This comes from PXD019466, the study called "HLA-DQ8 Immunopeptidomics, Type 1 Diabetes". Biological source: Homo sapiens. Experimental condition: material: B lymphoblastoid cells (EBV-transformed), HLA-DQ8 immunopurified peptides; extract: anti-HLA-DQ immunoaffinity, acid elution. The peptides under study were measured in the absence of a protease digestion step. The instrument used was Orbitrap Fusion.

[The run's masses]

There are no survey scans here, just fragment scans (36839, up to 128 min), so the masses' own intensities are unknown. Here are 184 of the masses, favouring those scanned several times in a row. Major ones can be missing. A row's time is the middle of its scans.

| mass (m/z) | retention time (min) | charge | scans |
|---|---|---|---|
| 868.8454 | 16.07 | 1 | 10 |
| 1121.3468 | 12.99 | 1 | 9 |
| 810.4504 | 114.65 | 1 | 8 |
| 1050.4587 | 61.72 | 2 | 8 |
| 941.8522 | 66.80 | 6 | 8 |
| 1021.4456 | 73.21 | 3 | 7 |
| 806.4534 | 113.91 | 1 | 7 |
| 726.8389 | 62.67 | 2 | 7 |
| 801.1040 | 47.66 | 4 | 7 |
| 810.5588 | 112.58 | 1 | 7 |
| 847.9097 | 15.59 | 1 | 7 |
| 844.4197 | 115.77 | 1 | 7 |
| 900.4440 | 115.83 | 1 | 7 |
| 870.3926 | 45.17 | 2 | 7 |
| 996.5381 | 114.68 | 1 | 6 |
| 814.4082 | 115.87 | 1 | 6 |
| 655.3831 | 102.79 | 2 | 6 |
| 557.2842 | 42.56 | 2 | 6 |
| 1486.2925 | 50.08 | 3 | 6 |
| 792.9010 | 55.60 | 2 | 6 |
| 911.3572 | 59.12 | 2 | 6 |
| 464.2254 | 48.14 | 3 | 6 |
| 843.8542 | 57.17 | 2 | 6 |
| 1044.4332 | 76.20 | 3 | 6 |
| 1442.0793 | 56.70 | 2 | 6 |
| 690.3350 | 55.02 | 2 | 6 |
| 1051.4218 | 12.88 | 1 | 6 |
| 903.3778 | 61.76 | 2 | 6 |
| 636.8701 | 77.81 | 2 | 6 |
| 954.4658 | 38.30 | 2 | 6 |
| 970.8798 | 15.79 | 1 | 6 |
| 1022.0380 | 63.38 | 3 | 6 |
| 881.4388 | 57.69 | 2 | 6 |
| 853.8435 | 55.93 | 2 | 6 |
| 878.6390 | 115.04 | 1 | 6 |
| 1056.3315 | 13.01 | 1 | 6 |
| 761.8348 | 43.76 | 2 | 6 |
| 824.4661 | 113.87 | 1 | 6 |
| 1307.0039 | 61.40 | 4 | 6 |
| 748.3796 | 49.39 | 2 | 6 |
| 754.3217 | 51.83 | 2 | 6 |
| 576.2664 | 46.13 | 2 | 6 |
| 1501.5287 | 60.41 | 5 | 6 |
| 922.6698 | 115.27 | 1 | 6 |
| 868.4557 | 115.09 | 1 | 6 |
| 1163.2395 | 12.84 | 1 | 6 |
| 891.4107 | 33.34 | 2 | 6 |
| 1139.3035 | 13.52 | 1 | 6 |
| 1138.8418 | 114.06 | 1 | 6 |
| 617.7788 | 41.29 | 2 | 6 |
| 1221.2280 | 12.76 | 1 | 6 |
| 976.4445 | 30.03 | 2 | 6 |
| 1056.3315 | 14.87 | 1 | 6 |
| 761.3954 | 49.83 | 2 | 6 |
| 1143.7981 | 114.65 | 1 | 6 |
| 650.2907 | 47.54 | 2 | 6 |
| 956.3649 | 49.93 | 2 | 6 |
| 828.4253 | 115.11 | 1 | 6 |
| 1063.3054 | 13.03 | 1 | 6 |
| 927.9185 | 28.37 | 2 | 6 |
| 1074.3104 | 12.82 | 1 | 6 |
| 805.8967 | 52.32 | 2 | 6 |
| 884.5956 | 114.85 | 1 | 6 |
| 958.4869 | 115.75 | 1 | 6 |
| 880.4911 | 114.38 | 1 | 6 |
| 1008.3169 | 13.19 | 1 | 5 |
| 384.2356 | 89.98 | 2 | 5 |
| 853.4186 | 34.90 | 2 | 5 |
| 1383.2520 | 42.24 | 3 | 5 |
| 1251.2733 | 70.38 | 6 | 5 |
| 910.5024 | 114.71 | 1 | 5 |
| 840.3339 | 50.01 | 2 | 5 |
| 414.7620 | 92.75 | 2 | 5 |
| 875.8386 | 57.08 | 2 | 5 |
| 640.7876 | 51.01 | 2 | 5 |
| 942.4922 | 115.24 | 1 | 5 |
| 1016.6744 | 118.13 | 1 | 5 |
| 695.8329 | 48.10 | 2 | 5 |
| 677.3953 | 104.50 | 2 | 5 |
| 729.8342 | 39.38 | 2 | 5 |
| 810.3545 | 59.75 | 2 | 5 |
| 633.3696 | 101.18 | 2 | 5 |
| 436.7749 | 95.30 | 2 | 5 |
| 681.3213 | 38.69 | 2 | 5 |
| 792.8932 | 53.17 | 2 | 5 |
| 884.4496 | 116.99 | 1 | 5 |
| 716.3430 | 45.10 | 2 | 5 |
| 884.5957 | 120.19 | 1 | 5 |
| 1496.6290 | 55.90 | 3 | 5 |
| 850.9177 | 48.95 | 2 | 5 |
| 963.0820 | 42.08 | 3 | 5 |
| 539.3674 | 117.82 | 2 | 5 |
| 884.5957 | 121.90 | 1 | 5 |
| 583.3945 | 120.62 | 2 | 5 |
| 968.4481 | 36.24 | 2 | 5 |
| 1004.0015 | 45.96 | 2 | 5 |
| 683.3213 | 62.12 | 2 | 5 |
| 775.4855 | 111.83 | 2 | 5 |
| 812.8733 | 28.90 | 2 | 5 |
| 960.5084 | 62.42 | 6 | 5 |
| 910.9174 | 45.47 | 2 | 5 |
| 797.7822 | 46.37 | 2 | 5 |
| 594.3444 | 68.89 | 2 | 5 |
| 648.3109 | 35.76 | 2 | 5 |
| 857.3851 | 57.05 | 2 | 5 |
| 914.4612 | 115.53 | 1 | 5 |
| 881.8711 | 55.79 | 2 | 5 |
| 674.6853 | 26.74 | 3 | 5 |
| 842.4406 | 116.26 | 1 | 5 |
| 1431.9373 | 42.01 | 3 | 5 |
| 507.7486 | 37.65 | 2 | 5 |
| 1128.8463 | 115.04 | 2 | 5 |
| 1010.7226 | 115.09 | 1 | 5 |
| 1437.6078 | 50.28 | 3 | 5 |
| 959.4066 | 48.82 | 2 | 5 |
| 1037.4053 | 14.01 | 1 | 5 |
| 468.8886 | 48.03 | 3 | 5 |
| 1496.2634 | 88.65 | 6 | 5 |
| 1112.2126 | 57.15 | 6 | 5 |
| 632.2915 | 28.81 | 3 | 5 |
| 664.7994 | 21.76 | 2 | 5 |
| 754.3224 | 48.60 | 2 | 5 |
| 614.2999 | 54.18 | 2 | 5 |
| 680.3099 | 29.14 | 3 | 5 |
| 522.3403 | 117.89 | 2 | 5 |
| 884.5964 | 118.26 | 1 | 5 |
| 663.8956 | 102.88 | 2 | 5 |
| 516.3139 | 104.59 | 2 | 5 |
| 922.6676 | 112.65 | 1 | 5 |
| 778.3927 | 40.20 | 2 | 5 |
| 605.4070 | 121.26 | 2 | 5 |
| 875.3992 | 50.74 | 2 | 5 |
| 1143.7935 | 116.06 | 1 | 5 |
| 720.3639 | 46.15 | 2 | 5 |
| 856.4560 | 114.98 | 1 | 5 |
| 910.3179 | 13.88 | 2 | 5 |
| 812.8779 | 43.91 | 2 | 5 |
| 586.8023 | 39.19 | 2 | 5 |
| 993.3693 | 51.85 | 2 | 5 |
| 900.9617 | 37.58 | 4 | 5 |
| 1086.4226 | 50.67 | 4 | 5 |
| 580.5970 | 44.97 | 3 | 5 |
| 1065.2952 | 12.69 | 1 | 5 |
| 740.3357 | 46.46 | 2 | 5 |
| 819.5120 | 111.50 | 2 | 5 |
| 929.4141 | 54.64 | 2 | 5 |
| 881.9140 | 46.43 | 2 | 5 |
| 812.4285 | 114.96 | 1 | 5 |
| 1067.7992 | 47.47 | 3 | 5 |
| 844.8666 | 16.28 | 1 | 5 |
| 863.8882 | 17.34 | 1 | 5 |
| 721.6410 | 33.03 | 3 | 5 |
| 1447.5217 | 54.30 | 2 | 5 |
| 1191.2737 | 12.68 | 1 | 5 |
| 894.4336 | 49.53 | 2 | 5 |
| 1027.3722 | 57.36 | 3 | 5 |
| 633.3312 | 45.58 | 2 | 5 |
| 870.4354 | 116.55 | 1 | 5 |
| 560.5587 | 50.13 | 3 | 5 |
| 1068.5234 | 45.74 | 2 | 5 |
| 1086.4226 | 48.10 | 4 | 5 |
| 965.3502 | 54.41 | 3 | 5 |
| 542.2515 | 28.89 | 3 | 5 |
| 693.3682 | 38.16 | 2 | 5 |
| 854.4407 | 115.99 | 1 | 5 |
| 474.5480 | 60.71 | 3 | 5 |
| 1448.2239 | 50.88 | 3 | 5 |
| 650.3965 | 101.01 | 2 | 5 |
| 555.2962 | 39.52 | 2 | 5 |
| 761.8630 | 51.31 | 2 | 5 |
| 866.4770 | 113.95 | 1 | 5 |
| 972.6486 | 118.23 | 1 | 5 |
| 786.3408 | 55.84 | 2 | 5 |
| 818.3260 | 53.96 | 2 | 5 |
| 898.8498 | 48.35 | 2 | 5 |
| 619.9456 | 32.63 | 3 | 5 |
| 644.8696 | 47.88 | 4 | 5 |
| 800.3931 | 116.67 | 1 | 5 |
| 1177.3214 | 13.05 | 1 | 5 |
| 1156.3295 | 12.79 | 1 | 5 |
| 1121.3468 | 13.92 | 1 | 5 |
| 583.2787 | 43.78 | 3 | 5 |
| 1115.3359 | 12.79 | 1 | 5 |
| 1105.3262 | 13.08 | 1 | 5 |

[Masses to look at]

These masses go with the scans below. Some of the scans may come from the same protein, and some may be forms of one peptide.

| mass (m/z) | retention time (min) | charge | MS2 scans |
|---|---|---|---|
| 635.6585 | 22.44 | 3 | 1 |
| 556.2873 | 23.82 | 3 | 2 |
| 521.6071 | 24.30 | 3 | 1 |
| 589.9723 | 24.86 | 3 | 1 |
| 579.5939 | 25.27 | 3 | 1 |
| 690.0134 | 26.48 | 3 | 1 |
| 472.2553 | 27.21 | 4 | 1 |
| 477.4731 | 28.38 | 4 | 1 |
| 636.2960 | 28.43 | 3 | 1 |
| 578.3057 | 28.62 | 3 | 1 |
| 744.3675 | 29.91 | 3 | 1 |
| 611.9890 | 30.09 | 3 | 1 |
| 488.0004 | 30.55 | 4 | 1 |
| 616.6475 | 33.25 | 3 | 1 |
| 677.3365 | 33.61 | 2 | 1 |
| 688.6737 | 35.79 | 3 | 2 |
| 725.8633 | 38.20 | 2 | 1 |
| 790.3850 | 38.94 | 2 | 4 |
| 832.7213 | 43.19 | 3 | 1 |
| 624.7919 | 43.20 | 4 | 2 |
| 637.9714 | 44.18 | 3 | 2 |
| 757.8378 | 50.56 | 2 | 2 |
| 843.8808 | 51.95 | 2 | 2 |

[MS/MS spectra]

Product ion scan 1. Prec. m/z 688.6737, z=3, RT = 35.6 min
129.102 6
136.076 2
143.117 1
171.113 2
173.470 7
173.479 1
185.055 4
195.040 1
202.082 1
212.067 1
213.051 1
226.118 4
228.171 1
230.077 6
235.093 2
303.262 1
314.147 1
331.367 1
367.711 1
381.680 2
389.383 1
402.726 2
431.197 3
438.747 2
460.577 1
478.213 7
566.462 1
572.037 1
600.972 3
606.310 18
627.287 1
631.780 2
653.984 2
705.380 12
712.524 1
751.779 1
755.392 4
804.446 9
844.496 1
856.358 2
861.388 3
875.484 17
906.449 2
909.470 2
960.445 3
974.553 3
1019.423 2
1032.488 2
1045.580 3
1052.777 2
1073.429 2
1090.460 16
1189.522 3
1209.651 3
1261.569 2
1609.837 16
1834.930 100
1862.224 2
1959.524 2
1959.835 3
Peaks accounted for: 235.093 [y(2) +TD], 478.213 [y(4) +KD], 606.310 [y(5) +K], 705.380 [y(6) +V], 804.446 [y(7) +V], 402.726 [y(7)^2], 875.484 [y(8) +A], 974.553 [y(9) +V], 1045.580 [y(10) +A], 1609.837 [y(14)], 1834.930 [y(16) +PQ], 230.077 [b(2) +DN], 856.358 [b(7)], 1019.423 [b(8) +Y], 1090.460 [b(9) +A], 1189.522 [b(10) +V], 212.067 [b(2)-18], 213.051 [b(2)-17], 1073.429 [b(9)-17], 906.449 [b(16)-18^2], 202.082 [a(2)], 143.117 [internal AV-28], 171.113 [internal AV], 226.118 [internal PQ], 228.171 [internal VK], 627.287 [internal PQTHY], 136.076 [Imm-Y]
Proposed sequence: DNPQTHYYAVAVVKKDTD - very high, 99%

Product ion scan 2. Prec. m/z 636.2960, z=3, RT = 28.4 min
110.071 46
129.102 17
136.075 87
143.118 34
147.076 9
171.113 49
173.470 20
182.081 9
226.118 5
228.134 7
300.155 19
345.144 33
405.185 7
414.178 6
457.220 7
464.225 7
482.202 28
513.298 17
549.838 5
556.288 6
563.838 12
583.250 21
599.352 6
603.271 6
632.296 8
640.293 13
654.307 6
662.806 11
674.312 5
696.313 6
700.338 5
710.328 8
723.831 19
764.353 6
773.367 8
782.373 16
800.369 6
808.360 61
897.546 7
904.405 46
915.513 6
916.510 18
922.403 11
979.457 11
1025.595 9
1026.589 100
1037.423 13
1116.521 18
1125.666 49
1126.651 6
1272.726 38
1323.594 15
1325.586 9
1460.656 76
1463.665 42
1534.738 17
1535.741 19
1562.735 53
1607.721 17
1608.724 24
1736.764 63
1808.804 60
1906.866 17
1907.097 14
Peaks accounted for: 182.081 [y(1) +Y], 345.144 [y(2) +Y], 482.202 [y(3) +H], 583.250 [y(4) +T], 808.360 [y(6) +PQ], 922.403 [y(7) +N], 1037.423 [y(8) +D], 1323.594 [y(11) +GTK], 1460.656 [y(12) +H], 1607.721 [y(13) +F], 1736.764 [y(14) +E], 904.405 [y(15)^2 +A], 603.271 [y(15)^3], 171.113 [b(2) +VA], 300.155 [b(3) +E], 1562.735 [b(14)], 654.307 [b(12)-17^2], 143.118 [a(2)], 1534.738 [a(14)], 1906.866 [p], 226.118 [internal PQ], 414.178 [internal EFH], 464.225 [internal PQTH], 110.071 [Imm-H], 136.075 [Imm-Y], 1535.741 [a(14) iso1], 1608.724 [y(13) iso1]
Proposed sequence: VAEFHGTKDNPQTHYY - very high, 99%

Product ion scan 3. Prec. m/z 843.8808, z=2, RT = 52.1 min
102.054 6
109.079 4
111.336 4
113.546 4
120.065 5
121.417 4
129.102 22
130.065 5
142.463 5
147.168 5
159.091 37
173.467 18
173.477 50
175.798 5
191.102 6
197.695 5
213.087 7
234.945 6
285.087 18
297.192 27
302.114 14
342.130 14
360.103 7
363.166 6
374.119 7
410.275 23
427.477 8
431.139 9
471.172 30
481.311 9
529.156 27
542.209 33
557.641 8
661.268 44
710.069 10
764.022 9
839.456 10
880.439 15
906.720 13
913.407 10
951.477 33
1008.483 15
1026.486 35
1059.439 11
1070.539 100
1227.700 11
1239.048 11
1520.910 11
Peaks accounted for: 120.065 [y(1) +T], 191.102 [y(2) +A], 661.268 [y(6)], 1070.539 [y(10)], 302.114 [b(2) +WD], 913.407 [b(8)], 1026.486 [b(9) +I], 102.054 [y(1)-18], 1008.483 [b(9)-18], 297.192 [internal PAK], 342.130 [internal PDE], 360.103 [internal DED], 374.119 [internal DEE], 410.275 [internal PAKI], 431.139 [internal DEDA], 471.172 [internal PDEE], 542.209 [internal PDEEA], 159.091 [Imm-W]
Proposed sequence: WDEDAPAKIPDEEAT - high, 90%

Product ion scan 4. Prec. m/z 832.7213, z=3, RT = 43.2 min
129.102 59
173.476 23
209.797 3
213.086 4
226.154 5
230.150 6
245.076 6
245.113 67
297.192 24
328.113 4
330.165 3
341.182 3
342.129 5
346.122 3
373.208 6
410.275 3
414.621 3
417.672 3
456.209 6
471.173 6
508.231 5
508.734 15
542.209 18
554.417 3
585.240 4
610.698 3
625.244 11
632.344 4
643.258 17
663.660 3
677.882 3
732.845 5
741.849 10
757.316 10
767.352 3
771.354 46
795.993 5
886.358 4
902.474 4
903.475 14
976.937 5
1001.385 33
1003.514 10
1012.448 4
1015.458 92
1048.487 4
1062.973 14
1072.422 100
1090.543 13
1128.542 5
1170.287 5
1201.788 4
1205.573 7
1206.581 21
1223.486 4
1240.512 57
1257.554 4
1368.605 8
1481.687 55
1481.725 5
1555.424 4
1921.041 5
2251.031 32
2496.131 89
Peaks accounted for: 245.113 [y(2) +PE], 373.208 [y(3) +K], 1015.458 [y(9)], 508.231 [y(9)^2], 1128.542 [y(10) +I], 226.154 [b(2) +KP], 341.182 [b(3) +D], 456.209 [b(4) +D], 757.316 [b(6) +WD], 886.358 [b(7) +E], 1001.385 [b(8) +D], 1072.422 [b(9) +A], 585.240 [b(10)^2 +P], 1240.512 [b(11) +A], 1368.605 [b(12) +K], 1481.687 [b(13) +I], 1223.486 [b(11)-17], 2496.131 [p], 213.086 [internal PD], 230.150 [internal TK], 245.076 [internal DE], 297.192 [internal PAK], 328.113 [internal PDD], 342.129 [internal PDE], 410.275 [internal PAKI], 471.173 [internal PDEE], 542.209 [internal PDEEA], 643.258 [internal PDEEAT]
Proposed sequence: KPDDWDEDAPAKIPDEEATKPE - very high, 99%

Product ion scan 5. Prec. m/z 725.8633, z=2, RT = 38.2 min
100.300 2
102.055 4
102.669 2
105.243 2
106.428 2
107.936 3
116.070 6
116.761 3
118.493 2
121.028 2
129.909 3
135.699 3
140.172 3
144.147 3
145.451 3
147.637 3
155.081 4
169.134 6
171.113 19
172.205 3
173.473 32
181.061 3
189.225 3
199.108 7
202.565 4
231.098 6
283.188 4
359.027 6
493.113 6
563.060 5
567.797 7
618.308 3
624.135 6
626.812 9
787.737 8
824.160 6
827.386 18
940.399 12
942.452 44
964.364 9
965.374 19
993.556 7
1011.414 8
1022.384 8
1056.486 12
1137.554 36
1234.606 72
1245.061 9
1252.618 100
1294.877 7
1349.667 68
Peaks accounted for: 116.070 [y(1) +P], 231.098 [y(2) +D], 942.452 [y(8)], 1056.486 [y(9) +N], 1252.618 [y(11) +PV], 626.812 [y(11)^2], 1349.667 [y(12) +P], 199.108 [b(2) +TP], 827.386 [y(7)-18], 1137.554 [y(10)-18], 1234.606 [y(11)-18], 171.113 [a(2)], 102.055 [Imm-E]
Proposed sequence: TPPVNPSREIEDP - very high, 99%

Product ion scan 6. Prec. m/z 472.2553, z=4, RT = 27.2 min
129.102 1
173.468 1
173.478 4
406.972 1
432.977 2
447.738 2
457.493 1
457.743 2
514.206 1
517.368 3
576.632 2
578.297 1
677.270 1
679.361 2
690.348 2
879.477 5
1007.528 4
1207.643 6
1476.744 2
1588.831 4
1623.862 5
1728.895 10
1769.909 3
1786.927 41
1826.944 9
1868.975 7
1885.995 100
Peaks accounted for: 1007.528 [y(8)], 1207.643 [y(10) +SL], 690.348 [y(12)^2 +GD], 1476.744 [y(13) +P], 679.361 [b(6)], 879.477 [b(8) +SL], 1588.831 [b(14)-17], 1885.995 [p]
Proposed sequence: RPRPGDSLPSRETRYV - high, 90%

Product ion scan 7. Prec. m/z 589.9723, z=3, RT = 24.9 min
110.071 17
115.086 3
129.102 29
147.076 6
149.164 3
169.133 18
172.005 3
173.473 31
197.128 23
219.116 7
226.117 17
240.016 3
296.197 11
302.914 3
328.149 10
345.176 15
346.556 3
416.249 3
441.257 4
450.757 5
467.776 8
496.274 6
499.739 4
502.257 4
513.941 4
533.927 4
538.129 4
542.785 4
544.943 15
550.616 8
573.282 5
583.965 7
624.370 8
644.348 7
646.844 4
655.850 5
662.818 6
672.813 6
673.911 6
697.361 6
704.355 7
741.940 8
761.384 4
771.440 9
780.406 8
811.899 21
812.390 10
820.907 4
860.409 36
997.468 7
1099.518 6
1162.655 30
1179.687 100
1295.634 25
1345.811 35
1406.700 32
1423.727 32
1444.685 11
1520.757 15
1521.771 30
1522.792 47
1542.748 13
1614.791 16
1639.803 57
Peaks accounted for: 345.176 [y(3) +PQT], 860.409 [y(8)], 997.468 [y(9) +H], 672.813 [y(12)^2 +AEF], 1542.748 [y(14) +VV], 1639.803 [y(15) +P], 624.370 [b(6)], 771.440 [b(7) +F], 1423.727 [b(13)], 328.149 [y(3)-17], 811.899 [y(15)-17^2], 1406.700 [b(13)-17], 583.965 [p-18^3], 296.197 [internal PVV], 496.274 [internal PVVAE], 110.071 [Imm-H]
Proposed sequence: KPVVAEFHGTKDNPQT - very high, 99%

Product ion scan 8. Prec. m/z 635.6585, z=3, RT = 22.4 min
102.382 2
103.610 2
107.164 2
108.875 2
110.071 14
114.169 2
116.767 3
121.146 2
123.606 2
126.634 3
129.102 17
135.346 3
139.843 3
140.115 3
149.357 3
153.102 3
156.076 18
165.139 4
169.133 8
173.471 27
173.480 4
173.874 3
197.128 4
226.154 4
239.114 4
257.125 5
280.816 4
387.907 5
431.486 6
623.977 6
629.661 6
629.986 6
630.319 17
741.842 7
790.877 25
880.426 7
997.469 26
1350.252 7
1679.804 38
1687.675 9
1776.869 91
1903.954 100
Compared with scan 7, this peptide measures about 137.06 Da heavier. Moved by the same mass: that scan's y(8) to 997.469 (y(9) here), y(14) to 1679.804 (y(15) here), y(15) to 1776.869 (y(16) here).
Peaks accounted for: 156.076 [y(1) +H], 257.125 [y(2) +T], 997.469 [y(9)], 790.877 [y(14)^2], 1679.804 [y(15) +V], 1776.869 [y(16) +P], 226.154 [b(2) +KP], 239.114 [y(2)-18], 880.426 [y(16)-17^2], 629.661 [p-18^3], 629.986 [p-17^3], 169.133 [internal PV-28], 197.128 [internal PV], 110.071 [Imm-H]
Proposed sequence: KPVVAEFHGTKDNPQTH - high, 90%

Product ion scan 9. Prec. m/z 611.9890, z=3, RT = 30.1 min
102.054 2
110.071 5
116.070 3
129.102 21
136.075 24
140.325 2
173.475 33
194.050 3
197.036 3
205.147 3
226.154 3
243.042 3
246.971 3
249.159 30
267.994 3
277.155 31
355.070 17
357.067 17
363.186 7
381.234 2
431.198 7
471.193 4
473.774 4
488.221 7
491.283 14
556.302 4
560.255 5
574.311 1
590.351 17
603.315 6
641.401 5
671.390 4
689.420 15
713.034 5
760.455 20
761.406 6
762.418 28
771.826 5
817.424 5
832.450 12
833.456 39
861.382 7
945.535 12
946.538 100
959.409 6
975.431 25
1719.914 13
Peaks accounted for: 363.186 [y(3) +KDT], 491.283 [y(4) +K], 590.351 [y(5) +V], 689.420 [y(6) +V], 760.455 [y(7) +A], 1719.914 [y(15)], 975.431 [b(8)], 488.221 [b(8)^2], 102.054 [y(1)-18], 560.255 [b(5)-18], 110.071 [Imm-H], 136.075 [Imm-Y]
Proposed sequence: NPQTHYYAVAVVKKDT - high, 90%

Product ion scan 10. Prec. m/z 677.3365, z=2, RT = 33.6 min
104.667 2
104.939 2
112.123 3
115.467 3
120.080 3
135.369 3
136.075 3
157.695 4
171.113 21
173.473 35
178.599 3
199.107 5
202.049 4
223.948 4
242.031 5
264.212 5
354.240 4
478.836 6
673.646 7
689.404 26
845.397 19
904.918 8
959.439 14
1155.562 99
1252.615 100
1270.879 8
Relative to scan 5, this peptide measures about 97.05 Da lighter. Recurring here: that scan's b(2). Shifted by that mass: scan 5's y(8) to 845.397 (y(7) here), y(9) to 959.439 (y(8) here), y(11) to 1155.562 (y(10) here), y(12) to 1252.615 (y(11) here).
Peaks accounted for: 845.397 [y(7)], 959.439 [y(8) +N], 1155.562 [y(10) +PV], 1252.615 [y(11) +P], 199.107 [b(2) +TP], 171.113 [a(2)]
Proposed sequence: TPPVNPSREIED - high, 90%

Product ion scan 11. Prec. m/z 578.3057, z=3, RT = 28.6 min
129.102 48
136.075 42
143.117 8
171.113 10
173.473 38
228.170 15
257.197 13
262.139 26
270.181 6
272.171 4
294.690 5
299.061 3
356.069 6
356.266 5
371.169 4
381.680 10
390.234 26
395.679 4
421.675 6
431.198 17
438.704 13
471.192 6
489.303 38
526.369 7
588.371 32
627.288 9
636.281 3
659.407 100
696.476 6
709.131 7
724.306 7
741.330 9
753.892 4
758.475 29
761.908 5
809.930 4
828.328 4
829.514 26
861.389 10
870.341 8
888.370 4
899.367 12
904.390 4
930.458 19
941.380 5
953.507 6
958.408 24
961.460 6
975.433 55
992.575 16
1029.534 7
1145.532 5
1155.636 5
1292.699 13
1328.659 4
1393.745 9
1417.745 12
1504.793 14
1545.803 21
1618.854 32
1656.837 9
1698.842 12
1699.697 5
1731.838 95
Relative to scan 9, the neutral mass is about 101.05 Da lighter. The peaks in common include that scan's b(8). Shifted by that mass: scan 9's y(3) to 262.139 (y(2) here), y(4) to 390.234 (y(3) here), y(5) to 489.303 (y(4) here), y(6) to 588.371 (y(5) here), y(7) to 659.407 (y(6) here).
Peaks accounted for: 262.139 [y(2) +KD], 390.234 [y(3) +K], 489.303 [y(4) +V], 588.371 [y(5) +V], 294.690 [y(5)^2], 659.407 [y(6) +A], 758.475 [y(7) +V], 829.514 [y(8) +A], 992.575 [y(9) +Y], 1155.636 [y(10) +Y], 1292.699 [y(11) +H], 1393.745 [y(12) +T], 1618.854 [y(14) +PQ], 809.930 [y(14)^2], 741.330 [b(6)], 371.169 [b(6)^2], 904.390 [b(7) +Y], 975.433 [b(8) +A], 1145.532 [b(10) +VA], 724.306 [b(6)-17], 958.408 [b(8)-17], 143.117 [internal AV-28], 171.113 [internal AV], 228.170 [internal VK], 257.197 [internal KK], 270.181 [internal VAV], 356.266 [internal VKK], 627.288 [internal PQTHY], 136.075 [Imm-Y]
Proposed sequence: NPQTHYYAVAVVKKD - very high, 99%

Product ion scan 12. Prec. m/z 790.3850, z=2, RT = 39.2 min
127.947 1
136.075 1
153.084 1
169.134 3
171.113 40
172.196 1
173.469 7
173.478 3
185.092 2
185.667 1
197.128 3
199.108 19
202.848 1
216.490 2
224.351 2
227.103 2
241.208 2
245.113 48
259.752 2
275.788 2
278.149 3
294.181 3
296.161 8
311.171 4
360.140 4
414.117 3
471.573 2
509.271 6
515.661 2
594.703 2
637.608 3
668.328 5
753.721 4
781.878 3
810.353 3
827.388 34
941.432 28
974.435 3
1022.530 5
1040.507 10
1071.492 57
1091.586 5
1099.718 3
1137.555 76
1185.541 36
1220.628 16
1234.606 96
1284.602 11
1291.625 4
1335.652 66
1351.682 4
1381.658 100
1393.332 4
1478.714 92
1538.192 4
Compared with scan 5, this peptide measures about 129.04 Da heavier. Recurring here: scan 5's b(2). Moved by the same mass: scan 5's y(1) to 245.113 (y(2) here), y(2) to 360.140 (y(3) here), y(8) to 1071.492 (y(9) here), y(9) to 1185.541 (y(10) here), y(11) to 1381.658 (y(12) here).
Peaks accounted for: 245.113 [y(2) +PE], 360.140 [y(3) +D], 974.435 [y(8)], 1071.492 [y(9) +P], 1185.541 [y(10) +N], 1284.602 [y(11) +V], 1381.658 [y(12) +P], 1478.714 [y(13) +P], 199.108 [b(2) +TP], 296.161 [b(3) +P], 509.271 [b(5) +VN], 1091.586 [b(10)], 1220.628 [b(11) +E], 1335.652 [b(12) +D], 668.328 [b(12)^2], 227.103 [y(2)-18], 278.149 [b(3)-18], 171.113 [a(2)], 781.878 [p-17^2], 169.134 [internal PV-28], 185.092 [internal PS], 197.128 [internal PV], 294.181 [internal PPV], 311.171 [internal PVN]
Proposed sequence: TPPVNPSREIEDPE - very high, 99%

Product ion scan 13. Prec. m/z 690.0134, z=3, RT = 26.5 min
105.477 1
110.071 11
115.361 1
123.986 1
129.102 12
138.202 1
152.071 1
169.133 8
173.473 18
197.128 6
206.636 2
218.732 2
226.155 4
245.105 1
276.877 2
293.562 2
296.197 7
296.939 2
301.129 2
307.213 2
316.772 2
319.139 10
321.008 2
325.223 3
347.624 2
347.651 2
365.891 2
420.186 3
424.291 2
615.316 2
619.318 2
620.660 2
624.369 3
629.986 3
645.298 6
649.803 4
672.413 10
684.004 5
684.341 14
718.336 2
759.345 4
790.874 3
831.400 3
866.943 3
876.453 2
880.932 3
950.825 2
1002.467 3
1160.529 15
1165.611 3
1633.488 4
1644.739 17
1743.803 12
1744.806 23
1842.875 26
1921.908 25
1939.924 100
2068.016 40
Compared with scan 8, the neutral mass is about 163.06 Da heavier. Shared peaks include scan 8's b(2). Shifted by that mass: that scan's y(1) to 319.139 (y(2) here), y(2) to 420.186 (y(3) here), y(9) to 1160.529 (y(10) here), y(15) to 1842.875 (y(16) here), y(16) to 1939.924 (y(17) here).
Peaks accounted for: 319.139 [y(2) +HY], 420.186 [y(3) +T], 645.298 [y(5) +PQ], 759.345 [y(6) +N], 1002.467 [y(8) +KD], 1160.529 [y(10) +GT], 1644.739 [y(14)], 1743.803 [y(15) +V], 1842.875 [y(16) +V], 1939.924 [y(17) +P], 226.155 [b(2) +KP], 325.223 [b(3) +V], 424.291 [b(4) +V], 624.369 [b(6) +AE], 301.129 [y(2)-18], 1921.908 [y(17)-18], 307.213 [b(3)-18], 866.943 [b(16)-17^2], 684.004 [p-18^3], 684.341 [p-17^3], 2068.016 [p], 169.133 [internal PV-28], 197.128 [internal PV], 296.197 [internal PVV], 110.071 [Imm-H], 1744.806 [y(15) iso1]
Proposed sequence: KPVVAEFHGTKDNPQTHY - very high, 99%

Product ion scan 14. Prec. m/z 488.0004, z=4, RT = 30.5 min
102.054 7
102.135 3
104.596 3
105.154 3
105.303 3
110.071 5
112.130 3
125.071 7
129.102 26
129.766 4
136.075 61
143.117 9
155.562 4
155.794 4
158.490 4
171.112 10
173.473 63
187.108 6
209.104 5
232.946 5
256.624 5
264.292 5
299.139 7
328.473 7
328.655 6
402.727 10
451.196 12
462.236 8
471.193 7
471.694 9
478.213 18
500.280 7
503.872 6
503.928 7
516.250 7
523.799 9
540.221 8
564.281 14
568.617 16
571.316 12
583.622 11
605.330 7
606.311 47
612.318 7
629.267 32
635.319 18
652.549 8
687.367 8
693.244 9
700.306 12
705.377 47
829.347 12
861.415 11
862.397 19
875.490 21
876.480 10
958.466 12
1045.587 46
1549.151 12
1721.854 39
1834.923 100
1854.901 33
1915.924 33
Compared with scan 1, this peptide measures about 115.03 Da lighter. The peaks in common include scan 1's y(4), y(5), y(6), y(7)^2, y(8), y(10) and y(16).
Peaks accounted for: 478.213 [y(4)], 606.311 [y(5) +K], 705.377 [y(6) +V], 402.727 [y(7)^2 +V], 875.490 [y(8) +A], 1045.587 [y(10) +AV], 1834.923 [y(16)], 612.318 [y(16)^3], 687.367 [y(6)-18], 110.071 [Imm-H], 136.075 [Imm-Y]
Proposed sequence: NPQTHYYAVAVVKKDTD - high, 90%

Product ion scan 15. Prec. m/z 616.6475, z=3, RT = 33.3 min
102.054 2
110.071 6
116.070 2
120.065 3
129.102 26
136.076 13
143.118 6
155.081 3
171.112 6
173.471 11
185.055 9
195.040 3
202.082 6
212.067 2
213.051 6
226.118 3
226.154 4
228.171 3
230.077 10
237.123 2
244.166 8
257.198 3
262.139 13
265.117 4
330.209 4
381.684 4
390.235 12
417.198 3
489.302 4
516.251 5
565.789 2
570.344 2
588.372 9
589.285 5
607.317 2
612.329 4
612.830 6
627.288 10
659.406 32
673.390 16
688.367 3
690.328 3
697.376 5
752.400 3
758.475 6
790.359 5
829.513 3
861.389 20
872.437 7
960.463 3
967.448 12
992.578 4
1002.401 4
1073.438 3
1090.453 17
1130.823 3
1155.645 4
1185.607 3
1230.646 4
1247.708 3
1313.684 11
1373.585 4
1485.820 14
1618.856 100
Compared with scan 11, this peptide measures about 115.03 Da heavier. Shared peaks include scan 11's y(4), y(5), y(6), y(7), y(8), y(9), y(10) and y(14). Shifted by that mass: that scan's b(8) to 1090.453 (b(9) here).
Peaks accounted for: 262.139 [y(2) +KD], 390.235 [y(3) +K], 489.302 [y(4) +V], 588.372 [y(5) +V], 659.406 [y(6) +A], 330.209 [y(6)^2], 758.475 [y(7) +V], 829.513 [y(8) +A], 992.578 [y(9) +Y], 1155.645 [y(10) +Y], 697.376 [y(12)^2 +TH], 1618.856 [y(14) +PQ], 230.077 [b(2) +DN], 1090.453 [b(9)], 688.367 [y(12)-18^2], 752.400 [y(13)-18^2], 212.067 [b(2)-18], 213.051 [b(2)-17], 1002.401 [b(8)-17], 1073.438 [b(9)-17], 202.082 [a(2)], 143.118 [internal AV-28], 171.112 [internal AV], 226.118 [internal PQ], 228.171 [internal VK], 257.198 [internal KK], 627.288 [internal PQTHY], 110.071 [Imm-H], 136.076 [Imm-Y]
Proposed sequence: DNPQTHYYAVAVVKKD - very high, 99%

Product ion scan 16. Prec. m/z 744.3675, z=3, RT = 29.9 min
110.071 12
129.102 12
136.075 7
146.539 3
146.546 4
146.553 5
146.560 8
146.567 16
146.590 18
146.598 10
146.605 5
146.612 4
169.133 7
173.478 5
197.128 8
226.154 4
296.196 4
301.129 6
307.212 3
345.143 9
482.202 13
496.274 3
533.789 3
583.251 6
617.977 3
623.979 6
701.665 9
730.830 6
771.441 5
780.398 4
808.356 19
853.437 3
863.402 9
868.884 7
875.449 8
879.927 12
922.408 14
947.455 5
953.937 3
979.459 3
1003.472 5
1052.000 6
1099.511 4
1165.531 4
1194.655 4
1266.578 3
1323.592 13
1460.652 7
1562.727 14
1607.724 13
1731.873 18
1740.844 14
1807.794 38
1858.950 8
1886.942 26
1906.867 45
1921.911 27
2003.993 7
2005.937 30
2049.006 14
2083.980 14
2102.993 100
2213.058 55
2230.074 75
Compared with scan 13, the neutral mass is about 163.06 Da heavier. Shared peaks include scan 13's b(2). Shifted by that mass: scan 13's y(2) to 482.202 (y(3) here), y(3) to 583.251 (y(4) here), y(5) to 808.356 (y(6) here), y(6) to 922.408 (y(7) here), y(8) to 1165.531 (y(9) here).
Peaks accounted for: 345.143 [y(2) +YY], 482.202 [y(3) +H], 583.251 [y(4) +T], 808.356 [y(6) +PQ], 922.408 [y(7) +N], 1165.531 [y(9) +KD], 1266.578 [y(10) +T], 1323.592 [y(11) +G], 1460.652 [y(12) +H], 730.830 [y(12)^2], 1607.724 [y(13) +F], 868.884 [y(14)^2 +E], 1807.794 [y(15) +A], 1906.867 [y(16) +V], 953.937 [y(16)^2], 2005.937 [y(17) +V], 1003.472 [y(17)^2], 2102.993 [y(18) +P], 1052.000 [y(18)^2], 701.665 [y(18)^3], 226.154 [b(2) +KP], 771.441 [b(7)], 533.789 [b(10)^2 +HGT], 1194.655 [b(11) +K], 875.449 [b(16)^2], 1886.942 [b(17) +H], 307.212 [b(3)-18], 1731.873 [b(16)-18], 1858.950 [a(17)], 169.133 [internal PV-28], 197.128 [internal PV], 296.196 [internal PVV], 301.129 [internal HY], 496.274 [internal PVVAE], 110.071 [Imm-H], 136.075 [Imm-Y]
Proposed sequence: KPVVAEFHGTKDNPQTHYY - very high, 99%

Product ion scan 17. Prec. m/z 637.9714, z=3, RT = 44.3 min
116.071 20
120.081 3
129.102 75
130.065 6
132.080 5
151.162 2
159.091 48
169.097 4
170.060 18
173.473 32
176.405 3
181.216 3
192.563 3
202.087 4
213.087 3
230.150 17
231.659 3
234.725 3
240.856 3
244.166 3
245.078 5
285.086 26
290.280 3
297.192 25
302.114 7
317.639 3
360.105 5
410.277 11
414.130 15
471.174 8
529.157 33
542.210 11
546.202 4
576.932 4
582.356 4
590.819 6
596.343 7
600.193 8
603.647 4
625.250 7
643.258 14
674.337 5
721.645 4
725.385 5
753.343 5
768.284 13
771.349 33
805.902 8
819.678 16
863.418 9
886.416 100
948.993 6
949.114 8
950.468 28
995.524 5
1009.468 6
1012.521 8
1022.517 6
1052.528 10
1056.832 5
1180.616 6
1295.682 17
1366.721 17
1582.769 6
Against scan 3, this peptide measures about 225.15 Da heavier. Recurring here: scan 3's b(2). Moved by the same mass: scan 3's y(6) to 886.416 (y(8) here), y(10) to 1295.682 (y(12) here).
Peaks accounted for: 116.071 [y(1) +P], 244.166 [y(2) +K], 674.337 [y(6)], 886.416 [y(8) +PD], 1295.682 [y(12)], 1366.721 [y(13) +A], 805.902 [y(15)^2 +ED], 863.418 [y(16)^2 +D], 302.114 [b(2) +WD], 771.349 [y(7)-18], 1180.616 [y(11)-18], 590.819 [y(11)-18^2], 1009.468 [b(9)-17], 297.192 [internal PAK], 360.105 [internal DED], 410.277 [internal PAKI], 471.174 [internal PDEE], 542.210 [internal PDEEA], 643.258 [internal PDEEAT], 159.091 [Imm-W]
Proposed sequence: WDEDAPAKIPDEEATKP - very high, 99%

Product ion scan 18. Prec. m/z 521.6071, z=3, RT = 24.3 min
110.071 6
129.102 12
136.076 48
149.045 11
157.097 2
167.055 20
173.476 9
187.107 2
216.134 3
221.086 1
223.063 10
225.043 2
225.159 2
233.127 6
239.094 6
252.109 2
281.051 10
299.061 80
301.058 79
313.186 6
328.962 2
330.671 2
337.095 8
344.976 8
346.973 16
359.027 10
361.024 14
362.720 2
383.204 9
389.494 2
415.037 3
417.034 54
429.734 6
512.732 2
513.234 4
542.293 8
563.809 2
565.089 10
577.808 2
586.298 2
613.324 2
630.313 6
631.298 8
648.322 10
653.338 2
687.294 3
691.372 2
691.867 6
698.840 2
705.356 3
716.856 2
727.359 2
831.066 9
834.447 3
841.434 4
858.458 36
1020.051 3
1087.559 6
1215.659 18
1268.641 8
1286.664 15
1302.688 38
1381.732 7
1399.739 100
Peaks accounted for: 383.204 [y(3) +HNL], 648.322 [y(5) +QH], 858.458 [y(7) +PL], 429.734 [y(7)^2], 1087.559 [y(9) +TQ], 1215.659 [y(10) +K], 1302.688 [y(11) +S], 1399.739 [y(12) +P], 705.356 [b(6)], 631.298 [y(5)-17], 841.434 [y(7)-17], 1381.732 [y(12)-18], 691.372 [y(12)-18^2], 691.867 [y(12)-17^2], 233.127 [a(2)], 216.134 [internal SK], 252.109 [internal HN], 313.186 [internal PSK], 542.293 [internal PSKTQ], 613.324 [internal PLQHH], 727.359 [internal PLQHHN], 110.071 [Imm-H], 136.076 [Imm-Y]
Proposed sequence: YPSKTQPLQHHNL - very high, 98%

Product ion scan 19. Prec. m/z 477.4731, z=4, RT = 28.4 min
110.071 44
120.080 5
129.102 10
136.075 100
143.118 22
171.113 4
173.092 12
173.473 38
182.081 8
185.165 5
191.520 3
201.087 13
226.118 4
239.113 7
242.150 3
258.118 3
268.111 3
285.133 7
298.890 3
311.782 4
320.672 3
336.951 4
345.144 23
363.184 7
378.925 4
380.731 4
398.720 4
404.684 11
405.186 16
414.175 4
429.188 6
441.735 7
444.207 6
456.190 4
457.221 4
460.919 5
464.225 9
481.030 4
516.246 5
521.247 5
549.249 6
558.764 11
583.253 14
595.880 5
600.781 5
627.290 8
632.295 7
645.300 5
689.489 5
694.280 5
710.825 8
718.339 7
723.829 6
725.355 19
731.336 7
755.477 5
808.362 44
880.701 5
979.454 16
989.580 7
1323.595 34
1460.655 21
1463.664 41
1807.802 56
The same neutral mass as scan 2, at another charge and at about the same time. Shared peaks include that scan's b(2), y(1), y(2), y(4), y(6), y(11) and y(12).
Peaks accounted for: 182.081 [y(1) +Y], 345.144 [y(2) +Y], 583.253 [y(4) +TH], 808.362 [y(6) +PQ], 404.684 [y(6)^2], 1323.595 [y(11)], 1460.655 [y(12) +H], 1807.802 [y(15) +AEF], 171.113 [b(2) +VA], 694.280 [y(5)-17], 143.118 [a(2)], 173.092 [internal AE-28], 201.087 [internal AE], 226.118 [internal PQ], 239.113 [internal TH], 285.133 [internal FH], 414.175 [internal EFH], 464.225 [internal PQTH], 627.290 [internal PQTHY], 110.071 [Imm-H], 120.080 [Imm-F], 136.075 [Imm-Y]
Proposed sequence: VAEFHGTKDNPQTHYY - very high, 99%

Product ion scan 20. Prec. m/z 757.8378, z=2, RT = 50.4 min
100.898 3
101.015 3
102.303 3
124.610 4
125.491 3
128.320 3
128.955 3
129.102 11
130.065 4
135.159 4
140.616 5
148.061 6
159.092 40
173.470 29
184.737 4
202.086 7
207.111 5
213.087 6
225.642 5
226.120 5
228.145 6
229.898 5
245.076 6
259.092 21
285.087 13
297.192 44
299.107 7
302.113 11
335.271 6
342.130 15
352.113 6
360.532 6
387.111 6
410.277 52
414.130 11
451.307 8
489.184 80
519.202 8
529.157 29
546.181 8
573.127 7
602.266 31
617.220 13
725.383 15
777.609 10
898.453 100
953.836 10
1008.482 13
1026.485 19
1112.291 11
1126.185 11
Relative to scan 3, this peptide measures about 172.09 Da lighter. Shared peaks include that scan's b(2) and b(9). Shifted by that mass: that scan's y(6) to 489.184 (y(4) here), y(10) to 898.453 (y(8) here).
Peaks accounted for: 148.061 [y(1) +E], 489.184 [y(4) +PDE], 602.266 [y(5) +I], 898.453 [y(8) +PAK], 302.113 [b(2) +WD], 546.181 [b(4) +ED], 617.220 [b(5) +A], 1026.485 [b(9)], 259.092 [y(2)-18], 1008.482 [b(9)-18], 213.087 [internal PD], 245.076 [internal DE], 297.192 [internal PAK], 342.130 [internal PDE], 410.277 [internal PAKI], 159.092 [Imm-W]
Proposed sequence: WDEDAPAKIPDEE - very high, 99%

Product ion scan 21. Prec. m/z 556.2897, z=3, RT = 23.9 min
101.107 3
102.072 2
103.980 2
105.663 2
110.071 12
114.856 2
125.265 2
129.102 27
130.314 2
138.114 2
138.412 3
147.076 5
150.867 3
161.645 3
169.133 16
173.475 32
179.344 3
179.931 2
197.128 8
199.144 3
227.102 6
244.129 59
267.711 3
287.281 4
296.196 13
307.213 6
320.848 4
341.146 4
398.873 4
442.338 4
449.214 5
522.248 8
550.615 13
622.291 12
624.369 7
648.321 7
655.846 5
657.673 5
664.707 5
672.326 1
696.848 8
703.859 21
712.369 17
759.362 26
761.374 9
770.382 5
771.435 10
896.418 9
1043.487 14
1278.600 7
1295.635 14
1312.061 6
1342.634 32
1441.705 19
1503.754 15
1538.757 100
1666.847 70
Compared with scan 7, this peptide measures about 101.05 Da lighter. Shared peaks include that scan's b(6) and b(7). Shifted by that mass, divided by the ion's charge: that scan's y(3) to 244.129 (y(2) here), y(8) to 759.362 (y(7) here), y(9) to 896.418 (y(8) here), y(12)^2 to 622.291 (y(11)^2 here), y(14) to 1441.705 (y(13) here).
Peaks accounted for: 147.076 [y(1) +Q], 244.129 [y(2) +P], 759.362 [y(7)], 896.418 [y(8) +H], 1043.487 [y(9) +F], 522.248 [y(9)^2], 622.291 [y(11)^2 +AE], 1342.634 [y(12) +V], 1441.705 [y(13) +V], 1538.757 [y(14) +P], 624.369 [b(6)], 771.435 [b(7) +F], 712.369 [b(13)^2], 227.102 [y(2)-17], 341.146 [y(3)-17], 761.374 [y(14)-17^2], 307.213 [b(3)-18], 703.859 [b(13)-17^2], 1503.754 [b(14)-17], 101.107 [a(1)], 550.615 [p-17^3], 1666.847 [p], 169.133 [internal PV-28], 197.128 [internal PV], 199.144 [internal VV], 296.196 [internal PVV], 110.071 [Imm-H]
Proposed sequence: KPVVAEFHGTKDNPQ - very high, 99%

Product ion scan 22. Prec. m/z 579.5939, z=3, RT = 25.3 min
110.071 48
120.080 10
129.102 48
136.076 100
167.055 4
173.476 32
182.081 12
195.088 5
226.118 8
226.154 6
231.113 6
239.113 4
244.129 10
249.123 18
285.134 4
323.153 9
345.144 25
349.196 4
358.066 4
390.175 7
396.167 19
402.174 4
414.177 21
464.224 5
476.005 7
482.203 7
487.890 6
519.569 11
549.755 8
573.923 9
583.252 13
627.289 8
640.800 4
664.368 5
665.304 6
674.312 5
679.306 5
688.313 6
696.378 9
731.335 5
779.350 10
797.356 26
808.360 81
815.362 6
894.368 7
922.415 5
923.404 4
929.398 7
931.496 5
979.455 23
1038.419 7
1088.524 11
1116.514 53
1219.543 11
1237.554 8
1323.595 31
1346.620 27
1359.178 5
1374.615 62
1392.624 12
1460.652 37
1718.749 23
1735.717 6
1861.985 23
Compared with scan 19, the neutral mass is about 170.10 Da lighter. Recurring here: that scan's y(1), y(2), y(4), y(6), y(11) and y(12).
Peaks accounted for: 182.081 [y(1) +Y], 345.144 [y(2) +Y], 482.203 [y(3) +H], 583.252 [y(4) +T], 808.360 [y(6) +PQ], 1323.595 [y(11)], 1460.652 [y(12) +H], 414.177 [b(3) +EFH], 815.362 [b(7)], 1392.624 [b(12)], 396.167 [b(3)-18], 797.356 [b(7)-18], 1237.554 [b(11)-18], 1374.615 [b(12)-18], 249.123 [a(2)], 573.923 [p-17^3], 195.088 [internal HG], 226.118 [internal PQ], 239.113 [internal TH], 244.129 [internal KD], 285.134 [internal FH], 402.174 [internal THY], 464.224 [internal PQTH], 627.289 [internal PQTHY], 110.071 [Imm-H], 120.080 [Imm-F], 136.076 [Imm-Y]
Proposed sequence: EFHGTKDNPQTHYY - very high, 99%

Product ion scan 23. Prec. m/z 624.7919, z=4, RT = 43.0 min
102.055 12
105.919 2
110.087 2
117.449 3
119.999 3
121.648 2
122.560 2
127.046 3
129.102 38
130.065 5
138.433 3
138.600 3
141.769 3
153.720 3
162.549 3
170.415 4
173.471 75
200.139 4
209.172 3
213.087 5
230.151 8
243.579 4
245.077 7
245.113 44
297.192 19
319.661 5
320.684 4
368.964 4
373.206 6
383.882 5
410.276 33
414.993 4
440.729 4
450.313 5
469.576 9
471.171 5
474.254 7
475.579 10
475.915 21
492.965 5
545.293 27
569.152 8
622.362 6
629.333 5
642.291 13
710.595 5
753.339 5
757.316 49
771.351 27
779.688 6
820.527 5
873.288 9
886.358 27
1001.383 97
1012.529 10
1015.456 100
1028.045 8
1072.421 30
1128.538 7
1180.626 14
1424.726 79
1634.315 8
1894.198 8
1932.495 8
The same neutral mass as scan 4, at another charge and at about the same time. Shared peaks include scan 4's b(6), b(7), b(8), b(9), y(2), y(3), y(9) and y(10).
Peaks accounted for: 245.113 [y(2) +PE], 373.206 [y(3) +K], 474.254 [y(4) +T], 545.293 [y(5) +A], 1015.456 [y(9)], 1128.538 [y(10) +I], 1424.726 [y(13) +PAK], 475.579 [y(13)^3], 642.291 [b(5)], 757.316 [b(6) +D], 886.358 [b(7) +E], 1001.383 [b(8) +D], 1072.421 [b(9) +A], 200.139 [internal AK], 213.087 [internal PD], 230.151 [internal TK], 245.077 [internal DE], 297.192 [internal PAK], 410.276 [internal PAKI], 471.171 [internal PDEE], 102.055 [Imm-E]
Proposed sequence: KPDDWDEDAPAKIPDEEATKPE - very high, 99%

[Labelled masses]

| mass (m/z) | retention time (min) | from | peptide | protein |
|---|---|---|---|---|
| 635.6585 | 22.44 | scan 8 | KPVVAEFHGTKDNPQTH | TF of Bos taurus, a contaminant |
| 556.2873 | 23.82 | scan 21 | KPVVAEFHGTKDNPQ | TF of Bos taurus, a contaminant |
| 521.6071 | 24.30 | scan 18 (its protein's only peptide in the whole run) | YPSKTQPLQHHNL | HLA-DRB1 (or a close relative) (rests on one peptide) |
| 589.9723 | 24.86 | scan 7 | KPVVAEFHGTKDNPQT | TF of Bos taurus, a contaminant |
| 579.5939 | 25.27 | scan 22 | EFHGTKDNPQTHYY | TF of Bos taurus, a contaminant |
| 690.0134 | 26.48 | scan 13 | KPVVAEFHGTKDNPQTHY | TF of Bos taurus, a contaminant |
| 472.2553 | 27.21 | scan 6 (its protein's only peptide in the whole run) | RPRPGDSLPSRETRYV | ADAM8 (rests on one peptide) |
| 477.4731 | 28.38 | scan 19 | VAEFHGTKDNPQTHYY | TF of Bos taurus, a contaminant |
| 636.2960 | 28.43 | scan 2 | VAEFHGTKDNPQTHYY | TF of Bos taurus, a contaminant |
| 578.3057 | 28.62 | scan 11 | NPQTHYYAVAVVKKD | TF of Bos taurus, a contaminant |
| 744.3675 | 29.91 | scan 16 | KPVVAEFHGTKDNPQTHYY | TF of Bos taurus, a contaminant |
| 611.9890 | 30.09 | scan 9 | NPQTHYYAVAVVKKDT | TF of Bos taurus, a contaminant |
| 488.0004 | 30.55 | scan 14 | NPQTHYYAVAVVKKDTD | TF of Bos taurus, a contaminant |
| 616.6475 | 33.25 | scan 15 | DNPQTHYYAVAVVKKD | TF of Bos taurus, a contaminant |
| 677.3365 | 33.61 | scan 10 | TPPVNPSREIED | CANX |
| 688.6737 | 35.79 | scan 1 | DNPQTHYYAVAVVKKDTD | TF of Bos taurus, a contaminant |
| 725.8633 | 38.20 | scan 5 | TPPVNPSREIEDP | CANX |
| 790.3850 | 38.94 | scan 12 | TPPVNPSREIEDPE | CANX |
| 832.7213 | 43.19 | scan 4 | KPDDWDEDAPAKIPDEEATKPE | CANX |
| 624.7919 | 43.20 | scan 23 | KPDDWDEDAPAKIPDEEATKPE | CANX |
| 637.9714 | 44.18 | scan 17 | WDEDAPAKIPDEEATKP | CANX |
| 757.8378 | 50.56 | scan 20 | WDEDAPAKIPDEE | CANX |
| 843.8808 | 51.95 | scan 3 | WDEDAPAKIPDEEAT | CANX |

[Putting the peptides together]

- Scans 1, 2, 7, 8, 9, 11, 13, 14, 15, 16, 19, 21 and 22: 12 peptides of Serotransferrin (TF, Q29443, Bos taurus), a common contaminant. These scans cover residues 96-124 of its 704 residues.
- Scans 3, 4, 5, 10, 12, 17, 20 and 23: 7 peptides of Calnexin (CANX, P27824). These scans cover residues 267-280 and 300-321 of its 592 residues.